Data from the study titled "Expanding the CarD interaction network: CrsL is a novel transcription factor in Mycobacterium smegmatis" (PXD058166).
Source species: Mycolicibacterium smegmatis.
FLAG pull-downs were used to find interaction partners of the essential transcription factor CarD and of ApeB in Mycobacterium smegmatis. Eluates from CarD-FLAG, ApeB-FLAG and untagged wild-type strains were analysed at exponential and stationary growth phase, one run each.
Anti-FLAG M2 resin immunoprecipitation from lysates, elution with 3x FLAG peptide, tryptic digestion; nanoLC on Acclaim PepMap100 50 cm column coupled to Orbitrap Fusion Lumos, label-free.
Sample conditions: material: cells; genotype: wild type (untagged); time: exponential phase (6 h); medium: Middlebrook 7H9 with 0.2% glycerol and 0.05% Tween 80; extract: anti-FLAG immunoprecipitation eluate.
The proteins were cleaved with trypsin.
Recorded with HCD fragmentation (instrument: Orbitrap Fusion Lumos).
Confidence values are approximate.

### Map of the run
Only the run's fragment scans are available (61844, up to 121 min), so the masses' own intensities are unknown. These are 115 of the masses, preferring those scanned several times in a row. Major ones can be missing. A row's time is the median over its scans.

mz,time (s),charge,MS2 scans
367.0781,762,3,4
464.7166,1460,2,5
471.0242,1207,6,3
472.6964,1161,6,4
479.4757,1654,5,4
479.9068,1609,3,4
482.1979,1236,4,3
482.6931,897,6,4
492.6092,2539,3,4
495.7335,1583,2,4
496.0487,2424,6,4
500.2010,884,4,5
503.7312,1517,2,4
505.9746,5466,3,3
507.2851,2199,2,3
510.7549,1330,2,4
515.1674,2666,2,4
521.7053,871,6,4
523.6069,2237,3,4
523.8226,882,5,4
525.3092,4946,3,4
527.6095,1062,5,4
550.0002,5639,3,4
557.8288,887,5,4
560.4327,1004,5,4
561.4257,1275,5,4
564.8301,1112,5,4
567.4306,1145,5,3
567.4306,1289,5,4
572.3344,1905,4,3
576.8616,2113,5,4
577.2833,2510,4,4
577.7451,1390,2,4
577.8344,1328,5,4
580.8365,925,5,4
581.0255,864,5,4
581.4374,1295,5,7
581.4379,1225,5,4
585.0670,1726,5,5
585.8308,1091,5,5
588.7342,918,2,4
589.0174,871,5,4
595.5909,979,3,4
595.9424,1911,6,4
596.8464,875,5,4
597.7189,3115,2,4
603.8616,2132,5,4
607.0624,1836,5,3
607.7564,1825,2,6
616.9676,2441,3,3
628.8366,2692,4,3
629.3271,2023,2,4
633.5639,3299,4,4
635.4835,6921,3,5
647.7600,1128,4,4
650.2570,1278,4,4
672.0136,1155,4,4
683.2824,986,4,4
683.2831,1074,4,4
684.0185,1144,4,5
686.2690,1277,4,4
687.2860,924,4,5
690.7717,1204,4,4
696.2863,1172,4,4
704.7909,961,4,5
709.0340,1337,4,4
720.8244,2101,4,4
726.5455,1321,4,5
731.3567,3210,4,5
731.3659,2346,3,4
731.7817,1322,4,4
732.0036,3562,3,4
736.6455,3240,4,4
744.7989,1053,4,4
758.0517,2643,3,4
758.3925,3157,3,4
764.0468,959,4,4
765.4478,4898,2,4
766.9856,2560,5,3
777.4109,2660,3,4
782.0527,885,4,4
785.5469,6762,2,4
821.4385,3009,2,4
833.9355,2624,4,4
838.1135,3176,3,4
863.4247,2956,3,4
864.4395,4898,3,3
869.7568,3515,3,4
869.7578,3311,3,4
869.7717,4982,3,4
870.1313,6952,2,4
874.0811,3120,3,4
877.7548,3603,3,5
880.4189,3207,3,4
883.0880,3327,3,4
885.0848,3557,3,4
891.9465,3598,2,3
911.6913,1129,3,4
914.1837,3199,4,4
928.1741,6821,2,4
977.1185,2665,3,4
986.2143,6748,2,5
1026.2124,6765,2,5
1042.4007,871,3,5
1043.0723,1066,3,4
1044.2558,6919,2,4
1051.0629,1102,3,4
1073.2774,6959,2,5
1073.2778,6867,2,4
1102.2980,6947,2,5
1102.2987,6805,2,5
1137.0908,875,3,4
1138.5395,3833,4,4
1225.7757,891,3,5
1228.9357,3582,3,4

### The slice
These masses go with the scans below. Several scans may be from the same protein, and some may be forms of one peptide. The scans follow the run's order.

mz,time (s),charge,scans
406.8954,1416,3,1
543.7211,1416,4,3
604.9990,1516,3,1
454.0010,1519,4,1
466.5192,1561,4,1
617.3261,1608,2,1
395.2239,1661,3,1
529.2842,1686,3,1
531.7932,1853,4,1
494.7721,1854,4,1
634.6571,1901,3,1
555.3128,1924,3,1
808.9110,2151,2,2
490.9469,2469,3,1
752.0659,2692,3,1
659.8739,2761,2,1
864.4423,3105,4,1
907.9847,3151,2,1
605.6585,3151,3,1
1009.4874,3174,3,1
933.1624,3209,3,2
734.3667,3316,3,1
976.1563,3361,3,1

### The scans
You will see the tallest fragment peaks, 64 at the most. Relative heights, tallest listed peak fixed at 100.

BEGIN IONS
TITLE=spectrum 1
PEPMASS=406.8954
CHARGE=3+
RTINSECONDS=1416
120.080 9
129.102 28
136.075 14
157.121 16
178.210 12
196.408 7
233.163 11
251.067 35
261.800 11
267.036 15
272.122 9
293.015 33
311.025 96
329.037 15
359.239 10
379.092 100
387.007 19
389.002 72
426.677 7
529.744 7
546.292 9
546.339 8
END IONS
Candidate sequences: unknown

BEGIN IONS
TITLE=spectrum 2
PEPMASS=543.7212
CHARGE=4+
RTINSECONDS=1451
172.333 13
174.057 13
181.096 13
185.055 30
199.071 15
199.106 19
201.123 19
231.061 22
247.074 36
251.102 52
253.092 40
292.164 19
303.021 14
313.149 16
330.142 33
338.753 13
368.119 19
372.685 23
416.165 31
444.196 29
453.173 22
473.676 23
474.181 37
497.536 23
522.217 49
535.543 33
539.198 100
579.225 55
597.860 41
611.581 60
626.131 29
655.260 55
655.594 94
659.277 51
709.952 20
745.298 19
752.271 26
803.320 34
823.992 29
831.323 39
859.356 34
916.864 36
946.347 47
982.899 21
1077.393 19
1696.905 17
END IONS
Candidate sequences: unknown

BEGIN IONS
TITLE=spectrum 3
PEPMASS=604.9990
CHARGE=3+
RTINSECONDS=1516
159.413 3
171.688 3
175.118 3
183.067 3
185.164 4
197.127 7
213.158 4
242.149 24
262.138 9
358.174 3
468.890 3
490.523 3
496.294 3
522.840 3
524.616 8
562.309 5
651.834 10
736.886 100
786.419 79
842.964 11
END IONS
Candidate sequences:
1. GAIVGLSRYNTNAHLAR - 0.90
Protein: Glycerol kinase (glpK, I7FVN6)
Fragment annotation:
- 175.12: y1
- 185.16: internal IV-CO
- 213.16: internal IV
- 242.15: b3
- 496.29: y4
- 524.62: y14³⁺
- 562.31: y15³⁺
- 651.83: y11²⁺
- 736.89: y13²⁺
- 786.42: y14²⁺
- 842.96: y15²⁺

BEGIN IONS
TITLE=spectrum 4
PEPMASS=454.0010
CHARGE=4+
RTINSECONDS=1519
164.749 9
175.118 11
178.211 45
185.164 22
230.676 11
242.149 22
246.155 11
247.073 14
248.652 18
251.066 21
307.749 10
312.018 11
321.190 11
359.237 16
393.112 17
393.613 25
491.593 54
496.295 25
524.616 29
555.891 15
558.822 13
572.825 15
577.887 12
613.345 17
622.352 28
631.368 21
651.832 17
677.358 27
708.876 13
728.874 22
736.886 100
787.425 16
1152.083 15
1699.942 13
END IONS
Same neutral mass as scan 3, at another charge and at about the same time. Recurring here: scan 3's b3, y1, y4, y11²⁺, y13²⁺ and y14³⁺.
Candidate sequences:
1. GAIVGLSRYNTNAHLAR - 0.90
Protein: Glycerol kinase (glpK, I7FVN6)
Fragment annotation:
- 175.12: y1
- 242.15: b3
- 246.16: y2
- 248.65: y4²⁺
- 359.24: y3
- 491.59: y13³⁺
- 496.30: y4
- 524.62: y14³⁺
- 651.83: y11²⁺
- 736.89: y13²⁺

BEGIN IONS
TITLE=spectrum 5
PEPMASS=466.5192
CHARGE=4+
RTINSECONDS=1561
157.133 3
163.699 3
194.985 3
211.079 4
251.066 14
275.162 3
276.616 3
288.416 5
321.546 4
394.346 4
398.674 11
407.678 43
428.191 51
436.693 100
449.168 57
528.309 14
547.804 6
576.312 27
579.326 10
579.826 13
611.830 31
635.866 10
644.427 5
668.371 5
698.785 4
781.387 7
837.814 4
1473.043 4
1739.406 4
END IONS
Candidate sequences:
1. AKGATVIAGGNIRPDIGPR - 0.60
2. another sequence or form - 0.40
Protein: Putative succinate-semialdehyde dehydrogenase [NADP(+)] (gabD2, A0R4Q0), if the peptide is right
Fragment annotation:
- 528.31: b6
- 547.80: y10²⁺
- 576.31: y11²⁺
- 611.83: y12²⁺
- 668.37: y13²⁺

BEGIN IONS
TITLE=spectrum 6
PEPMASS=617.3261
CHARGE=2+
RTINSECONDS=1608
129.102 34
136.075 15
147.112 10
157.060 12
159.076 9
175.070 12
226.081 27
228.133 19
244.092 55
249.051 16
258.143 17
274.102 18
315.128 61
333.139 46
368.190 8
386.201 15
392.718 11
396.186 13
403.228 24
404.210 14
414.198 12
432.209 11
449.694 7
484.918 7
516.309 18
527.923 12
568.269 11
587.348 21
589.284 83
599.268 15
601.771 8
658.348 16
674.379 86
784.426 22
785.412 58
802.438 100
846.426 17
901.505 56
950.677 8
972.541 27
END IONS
Candidate sequences:
1. SSSAVQSALNAAK - 0.99
Protein: Glycerol kinase (glpK, I7FVN6)
Fragment annotation:
- 129.10: y1-H2O
- 147.11: y1
- 157.06: b2-H2O
- 159.08: internal SA
- 175.07: b2
- 228.13: internal VQ
- 244.09: b3-H2O
- 258.14: internal SAV
- 315.13: b4-H2O
- 333.14: b4
- 386.20: y4-NH3
- 392.72: y8-H2O²⁺
- 403.23: y4
- 404.21: a5
- 414.20: b5-H2O
- 432.21: b5
- 516.31: y5
- 587.35: y6
- 674.38: y7
- 784.43: y8-H2O
- 785.41: y8-NH3
- 802.44: y8
- 901.51: y9
- 972.54: y10

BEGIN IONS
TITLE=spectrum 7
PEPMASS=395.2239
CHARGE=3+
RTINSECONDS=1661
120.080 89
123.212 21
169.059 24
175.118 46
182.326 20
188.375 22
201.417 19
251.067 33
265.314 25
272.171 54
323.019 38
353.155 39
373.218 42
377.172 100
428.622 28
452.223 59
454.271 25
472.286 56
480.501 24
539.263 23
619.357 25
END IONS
Candidate sequences:
1. SGHAVLFVTPR - 0.99
Protein: ATP-dependent RNA helicase DeaD (deaD, A0R2A4)
Fragment annotation:
- 120.08: imm. F
- 175.12: y1
- 272.17: y2
- 353.16: b4
- 373.22: y3
- 452.22: b5
- 454.27: y4-H2O
- 472.29: y4
- 619.36: y5

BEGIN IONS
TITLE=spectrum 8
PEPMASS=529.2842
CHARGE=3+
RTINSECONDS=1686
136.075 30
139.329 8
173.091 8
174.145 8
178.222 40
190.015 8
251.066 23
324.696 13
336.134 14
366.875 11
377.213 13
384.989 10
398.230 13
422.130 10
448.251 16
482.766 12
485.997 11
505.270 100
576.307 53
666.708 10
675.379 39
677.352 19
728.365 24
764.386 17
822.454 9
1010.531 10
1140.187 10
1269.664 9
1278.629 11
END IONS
Candidate sequences:
1. YGVKQVFSTAGATTR - 0.99
Protein: Acyl-CoA dehydrogenase (fadE24, I7FZC5)
Fragment annotation:
- 136.08: imm. Y
- 173.09: internal TA
- 377.21: y3
- 448.25: b4
- 505.27: y5
- 576.31: b5
- 675.38: b6
- 677.35: y7
- 764.39: y8
- 822.45: b7
- 1010.53: b9

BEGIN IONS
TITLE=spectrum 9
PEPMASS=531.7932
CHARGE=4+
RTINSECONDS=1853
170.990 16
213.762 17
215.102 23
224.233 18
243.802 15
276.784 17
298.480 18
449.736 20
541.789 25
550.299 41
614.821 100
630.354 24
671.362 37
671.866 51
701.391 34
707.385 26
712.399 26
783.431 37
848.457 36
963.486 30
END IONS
Candidate sequences:
1. AQKDVGIAIEQAEAARVQAR - 0.60
2. another sequence or form - 0.40
Protein: Spfh domain/band 7 family protein, putative (MSMEG_1517, A0QSL1), if the peptide is right
Fragment annotation:
- 215.10: internal DV
- 541.79: y10-NH3²⁺
- 550.30: y10²⁺
- 614.82: y11²⁺
- 671.36: y12²⁺
- 671.87: y12²⁺+i
- 712.40: b7
- 783.43: b8

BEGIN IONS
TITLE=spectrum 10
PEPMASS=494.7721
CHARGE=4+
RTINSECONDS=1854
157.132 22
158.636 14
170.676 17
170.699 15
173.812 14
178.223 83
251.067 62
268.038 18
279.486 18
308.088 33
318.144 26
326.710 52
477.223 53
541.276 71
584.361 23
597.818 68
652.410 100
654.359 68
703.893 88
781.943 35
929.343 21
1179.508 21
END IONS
Candidate sequences:
1. LADNGVVLIASSHDVGRPR - 0.90
Protein: Clavaldehyde dehydrogenase (MSMEG_4742, A0R1G3)
Fragment annotation:
- 157.13: a2
- 279.49: y7³⁺
- 541.28: y10²⁺
- 584.36: y5
- 597.82: y11²⁺
- 654.36: y12²⁺
- 703.89: y13²⁺
- 781.94: y15²⁺

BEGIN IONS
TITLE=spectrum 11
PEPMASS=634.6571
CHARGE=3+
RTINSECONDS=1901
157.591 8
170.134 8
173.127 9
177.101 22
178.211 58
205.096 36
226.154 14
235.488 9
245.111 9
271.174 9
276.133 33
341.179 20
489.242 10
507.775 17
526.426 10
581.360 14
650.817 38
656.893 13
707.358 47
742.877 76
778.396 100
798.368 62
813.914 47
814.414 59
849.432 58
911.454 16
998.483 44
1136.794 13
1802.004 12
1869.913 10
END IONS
Candidate sequences:
1. GFAAAAINGDINQAQRER - 0.90
Protein: ATP-dependent RNA helicase DeaD (deaD, A0R2A4)
Fragment annotation:
- 177.10: a2
- 205.10: b2
- 276.13: b3
- 489.24: b6
- 507.78: y8²⁺
- 650.82: y11²⁺
- 707.36: y12²⁺
- 742.88: y13²⁺
- 778.40: y14²⁺
- 813.91: y15²⁺
- 814.41: y15²⁺+i
- 849.43: y16²⁺

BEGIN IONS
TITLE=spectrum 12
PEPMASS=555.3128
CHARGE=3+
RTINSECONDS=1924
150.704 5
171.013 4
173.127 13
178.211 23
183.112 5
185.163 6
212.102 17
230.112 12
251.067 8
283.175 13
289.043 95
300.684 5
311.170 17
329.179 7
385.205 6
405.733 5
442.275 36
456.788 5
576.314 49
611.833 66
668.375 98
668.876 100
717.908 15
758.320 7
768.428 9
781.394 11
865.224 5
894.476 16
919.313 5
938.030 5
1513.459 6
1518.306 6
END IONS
Candidate sequences:
1. GATVIAGGNIRPDIGPR - 0.90
Protein: Putative succinate-semialdehyde dehydrogenase [NADP(+)] (gabD2, A0R4Q0)
Fragment annotation:
- 212.10: b3-H2O
- 230.11: b3
- 311.17: b4-H2O
- 329.18: b4
- 405.73: y7²⁺
- 442.28: y4
- 576.31: y11²⁺
- 611.83: b13²⁺
- 668.38: b14²⁺
- 668.88: b14²⁺+i
- 717.91: y14²⁺
- 768.43: y15²⁺

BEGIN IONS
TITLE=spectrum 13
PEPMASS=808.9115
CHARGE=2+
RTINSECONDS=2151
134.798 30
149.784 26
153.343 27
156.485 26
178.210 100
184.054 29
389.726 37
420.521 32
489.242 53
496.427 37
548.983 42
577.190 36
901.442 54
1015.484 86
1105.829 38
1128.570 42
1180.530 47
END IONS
Candidate sequences:
1. GFAAAAINGDINQAQR - 0.60
2. another sequence or form - 0.40
Protein: ATP-dependent RNA helicase DeaD (deaD, A0R2A4), if the peptide is right
Fragment annotation:
- 489.24: b6
- 901.44: y8
- 1015.48: y9
- 1128.57: y10

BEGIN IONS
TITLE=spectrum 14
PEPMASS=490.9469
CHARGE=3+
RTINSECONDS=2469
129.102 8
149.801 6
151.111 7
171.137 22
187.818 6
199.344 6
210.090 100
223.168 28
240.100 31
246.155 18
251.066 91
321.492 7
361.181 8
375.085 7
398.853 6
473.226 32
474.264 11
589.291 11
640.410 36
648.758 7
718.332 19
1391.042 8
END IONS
Candidate sequences:
1. LRSLVAIEDLDAR - 0.99
Protein: Putative succinate-semialdehyde dehydrogenase [NADP(+)] (gabD2, A0R4Q0)
Fragment annotation:
- 246.16: y2
- 361.18: y3
- 474.26: y4
- 589.29: y5
- 640.41: b6
- 718.33: y6

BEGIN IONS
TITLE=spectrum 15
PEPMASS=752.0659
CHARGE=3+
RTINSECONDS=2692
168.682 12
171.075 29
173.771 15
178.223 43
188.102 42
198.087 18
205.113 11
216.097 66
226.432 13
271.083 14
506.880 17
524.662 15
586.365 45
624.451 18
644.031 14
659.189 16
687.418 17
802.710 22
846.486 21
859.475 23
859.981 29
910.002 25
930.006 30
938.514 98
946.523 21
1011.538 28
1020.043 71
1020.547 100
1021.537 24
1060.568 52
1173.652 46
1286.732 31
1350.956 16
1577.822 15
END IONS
Candidate sequences:
1. NTYGTGNFLLLNTGTTPVRSK - 0.99
Protein: Glycerol kinase (glpK, I7FVN6)
Fragment annotation:
- 188.10: a2
- 198.09: b2-H2O
- 216.10: b2
- 586.37: y5
- 859.48: y16²⁺
- 859.98: y16²⁺+i
- 910.00: y17²⁺
- 930.01: y18-NH3²⁺
- 938.51: y18²⁺
- 946.52: y9
- 1011.54: y19-NH3²⁺
- 1020.04: y19²⁺
- 1020.55: y19²⁺+i
- 1060.57: y10
- 1173.65: y11
- 1286.73: y12

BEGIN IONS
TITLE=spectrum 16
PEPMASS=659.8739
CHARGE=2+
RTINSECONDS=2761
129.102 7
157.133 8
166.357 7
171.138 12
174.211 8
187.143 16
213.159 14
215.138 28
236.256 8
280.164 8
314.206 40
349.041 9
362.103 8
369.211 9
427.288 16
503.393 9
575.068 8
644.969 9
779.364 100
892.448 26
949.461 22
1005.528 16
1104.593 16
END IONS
Candidate sequences:
1. TLVIIPTYNER - 0.90
Protein: Polyprenol monophosphomannose synthase (ppm1, A0QZ12)
Fragment annotation:
- 187.14: a2
- 213.16: internal LV
- 215.14: b2
- 314.21: b3
- 427.29: b4
- 779.36: y6
- 892.45: y7
- 1005.53: y8
- 1104.59: y9

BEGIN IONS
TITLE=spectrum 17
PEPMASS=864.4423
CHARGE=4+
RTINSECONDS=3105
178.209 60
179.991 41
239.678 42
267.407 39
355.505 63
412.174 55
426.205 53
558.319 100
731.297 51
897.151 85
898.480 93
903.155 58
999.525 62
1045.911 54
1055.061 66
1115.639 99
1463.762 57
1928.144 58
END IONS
Candidate sequences:
1. EYAGDNVPQSSVVIAEPHALFDPTELKTTAVR - 0.60
2. another sequence or form - 0.40
Protein: Acyl-CoA dehydrogenase (fadE24, I7FZC5), if the peptide is right
Fragment annotation:
- 558.32: y10²⁺
- 731.30: b7-H2O
- 898.48: y16²⁺
- 1055.06: y19²⁺
- 1115.64: y10

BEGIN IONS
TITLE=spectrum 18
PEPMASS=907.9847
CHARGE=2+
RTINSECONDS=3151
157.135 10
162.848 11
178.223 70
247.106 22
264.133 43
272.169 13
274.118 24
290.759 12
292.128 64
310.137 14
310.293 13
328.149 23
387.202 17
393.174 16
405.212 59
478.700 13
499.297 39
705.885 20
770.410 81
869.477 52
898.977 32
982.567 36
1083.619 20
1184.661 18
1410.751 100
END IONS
Candidate sequences:
1. QYLPETTIVGVDINPR - 0.99
Protein: Rmt2 (rmt2, Q2YHI2)
Fragment annotation:
- 264.13: a2
- 272.17: y2
- 274.12: b2-H2O
- 292.13: b2
- 310.14: internal PET-H2O
- 328.15: internal PET
- 387.20: b3-H2O
- 405.21: b3
- 499.30: y4
- 705.89: y13²⁺
- 770.41: y7
- 869.48: y8
- 898.98: prec-H2O²⁺
- 982.57: y9
- 1083.62: y10
- 1184.66: y11
- 1410.75: y13

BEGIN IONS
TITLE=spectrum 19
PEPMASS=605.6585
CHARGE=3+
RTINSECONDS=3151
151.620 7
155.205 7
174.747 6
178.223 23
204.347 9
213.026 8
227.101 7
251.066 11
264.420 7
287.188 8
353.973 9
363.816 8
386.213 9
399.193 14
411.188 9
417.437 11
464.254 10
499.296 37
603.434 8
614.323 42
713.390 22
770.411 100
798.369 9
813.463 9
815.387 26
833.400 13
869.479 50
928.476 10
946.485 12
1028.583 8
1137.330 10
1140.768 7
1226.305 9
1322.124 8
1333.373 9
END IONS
The same neutral mass as scan 18, at another charge and at about the same time. Recurring here: that scan's y4, y7 and y8.
Candidate sequences:
1. QYLPETTIVGVDINPR - 0.90
Protein: Rmt2 (rmt2, Q2YHI2)
Fragment annotation:
- 227.10: internal PE
- 386.21: y3
- 499.30: y4
- 614.32: y5
- 713.39: y6
- 770.41: y7
- 815.39: b7-H2O
- 833.40: b7
- 869.48: y8
- 928.48: b8-H2O
- 946.49: b8

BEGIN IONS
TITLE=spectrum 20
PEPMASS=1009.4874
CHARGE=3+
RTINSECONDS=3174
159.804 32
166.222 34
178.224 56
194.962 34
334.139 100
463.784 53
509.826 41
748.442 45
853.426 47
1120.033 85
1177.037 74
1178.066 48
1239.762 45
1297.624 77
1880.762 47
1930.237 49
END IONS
Candidate sequences:
1. ADFVGAIDQGTTSTRFMIFDHAGNEVAR - 0.60
2. another sequence or form - 0.40
Protein: Glycerol kinase (glpK, I7FVN6), if the peptide is right
Fragment annotation:
- 334.14: b3
- 853.43: y8
- 1177.04: y21²⁺
- 1297.62: y24²⁺

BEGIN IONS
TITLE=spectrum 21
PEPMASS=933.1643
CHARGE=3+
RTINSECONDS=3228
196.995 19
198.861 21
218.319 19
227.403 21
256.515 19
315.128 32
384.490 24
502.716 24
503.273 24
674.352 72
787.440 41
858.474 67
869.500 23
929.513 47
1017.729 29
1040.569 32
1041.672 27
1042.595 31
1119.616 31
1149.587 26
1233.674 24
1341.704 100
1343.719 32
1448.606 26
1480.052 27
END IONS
Candidate sequences:
1. SSSAVQSALNAAKLQPSDLAALGVTNQR - 0.90
Protein: Glycerol kinase (glpK, I7FVN6)
Fragment annotation:
- 315.13: b4-H2O
- 674.35: y6
- 787.44: y7
- 858.47: y8
- 929.51: y9
- 1040.57: y20²⁺
- 1042.60: y10
- 1119.62: y22²⁺
- 1341.70: y13

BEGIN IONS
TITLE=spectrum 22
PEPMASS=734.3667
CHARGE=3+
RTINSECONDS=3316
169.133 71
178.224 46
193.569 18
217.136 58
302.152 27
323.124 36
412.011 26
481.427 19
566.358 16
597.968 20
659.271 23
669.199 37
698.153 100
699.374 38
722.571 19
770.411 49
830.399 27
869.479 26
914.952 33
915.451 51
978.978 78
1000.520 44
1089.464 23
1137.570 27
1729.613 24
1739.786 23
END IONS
Candidate sequences:
1. LMGAGITSDAFHMVAPAADGLR - 0.90
Protein: 3-oxoacyl-(Acyl-carrier-protein) synthase 1 KasA (kasA, I7FPP0)
Fragment annotation:
- 217.14: a2
- 302.15: b3
- 699.37: y7
- 770.41: y8
- 869.48: y9
- 914.95: y18²⁺
- 915.45: y18²⁺+i
- 978.98: y20²⁺
- 1000.52: y10
- 1137.57: y11

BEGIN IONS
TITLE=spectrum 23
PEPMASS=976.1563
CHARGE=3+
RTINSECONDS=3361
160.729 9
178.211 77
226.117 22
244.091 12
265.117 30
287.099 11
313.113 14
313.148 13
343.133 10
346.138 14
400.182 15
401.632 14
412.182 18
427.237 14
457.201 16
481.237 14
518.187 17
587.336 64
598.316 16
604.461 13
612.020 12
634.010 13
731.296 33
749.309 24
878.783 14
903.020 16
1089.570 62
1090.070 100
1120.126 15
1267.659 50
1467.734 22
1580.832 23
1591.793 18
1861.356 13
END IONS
Candidate sequences:
1. EYAGDNVPQSSVVIAEPHALFDPTELK - 0.60
2. another sequence or form - 0.40
Protein: Acyl-CoA dehydrogenase (fadE24, I7FZC5), if the peptide is right
Fragment annotation:
- 226.12: internal PQ
- 244.09: internal AGD
- 265.12: a2
- 287.10: internal GDN
- 313.15: internal PQS
- 346.14: b3-H2O
- 400.18: internal PQSS
- 518.19: b5-H2O
- 587.34: y5
- 598.32: internal PQSSVV
- 731.30: b7-H2O
- 749.31: b7
- 878.78: y25³⁺
- 1089.57: y20²⁺
- 1090.07: y20²⁺+i
- 1267.66: y11
- 1467.73: y13
- 1580.83: y14

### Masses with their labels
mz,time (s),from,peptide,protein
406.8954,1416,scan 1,unassigned,-
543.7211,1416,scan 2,unassigned,-
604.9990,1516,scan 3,GAIVGLSRYNTNAHLAR,glpK
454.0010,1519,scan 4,GAIVGLSRYNTNAHLAR,glpK
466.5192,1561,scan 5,AKGATVIAGGNIRPDIGPR (uncertain),"gabD2, if the peptide is right"
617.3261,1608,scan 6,SSSAVQSALNAAK,glpK
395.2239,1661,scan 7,SGHAVLFVTPR,deaD
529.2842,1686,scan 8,YGVKQVFSTAGATTR,fadE24
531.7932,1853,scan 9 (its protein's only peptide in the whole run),AQKDVGIAIEQAEAARVQAR (uncertain),"Spfh domain/band 7 family protein, putative (A0QSL1), if the peptide is right (rests on one peptide)"
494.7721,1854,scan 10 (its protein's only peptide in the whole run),LADNGVVLIASSHDVGRPR,Clavaldehyde dehydrogenase (A0R1G3) (rests on one peptide)
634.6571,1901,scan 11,GFAAAAINGDINQAQRER,deaD
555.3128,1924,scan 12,GATVIAGGNIRPDIGPR,gabD2
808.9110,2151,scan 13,GFAAAAINGDINQAQR (uncertain),"deaD, if the peptide is right"
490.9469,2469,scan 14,LRSLVAIEDLDAR,gabD2
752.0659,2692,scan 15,NTYGTGNFLLLNTGTTPVRSK,glpK
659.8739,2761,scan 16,TLVIIPTYNER,ppm1
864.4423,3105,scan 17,EYAGDNVPQSSVVIAEPHALFDPTELKTTAVR (uncertain),"fadE24, if the peptide is right"
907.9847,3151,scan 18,QYLPETTIVGVDINPR,rmt2
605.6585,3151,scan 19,QYLPETTIVGVDINPR,rmt2
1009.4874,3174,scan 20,ADFVGAIDQGTTSTRFMIFDHAGNEVAR (uncertain),"glpK, if the peptide is right"
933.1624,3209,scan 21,SSSAVQSALNAAKLQPSDLAALGVTNQR,glpK
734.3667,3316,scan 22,LMGAGITSDAFHMVAPAADGLR,kasA
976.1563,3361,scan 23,EYAGDNVPQSSVVIAEPHALFDPTELK (uncertain),"fadE24, if the peptide is right"

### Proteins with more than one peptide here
- Scans 3, 4, 6, 15 and 21: 4 peptides of Glycerol kinase (glpK, I7FVN6). These scans cover residues 55-82, 266-286 and 366-382 of its 505 residues. Scan 20 may belong here too.
- Scans 7 and 11: 2 peptides of ATP-dependent RNA helicase DeaD (deaD, A0R2A4). These scans cover residues 284-301 and 357-367 of its 581 residues. Scan 13 may belong here too.
- Scans 12 and 14: 2 peptides of Putative succinate-semialdehyde dehydrogenase [NADP(+)] (gabD2, A0R4Q0). These scans cover residues 12-24 and 350-366 of its 517 residues. Scan 5 may belong here too.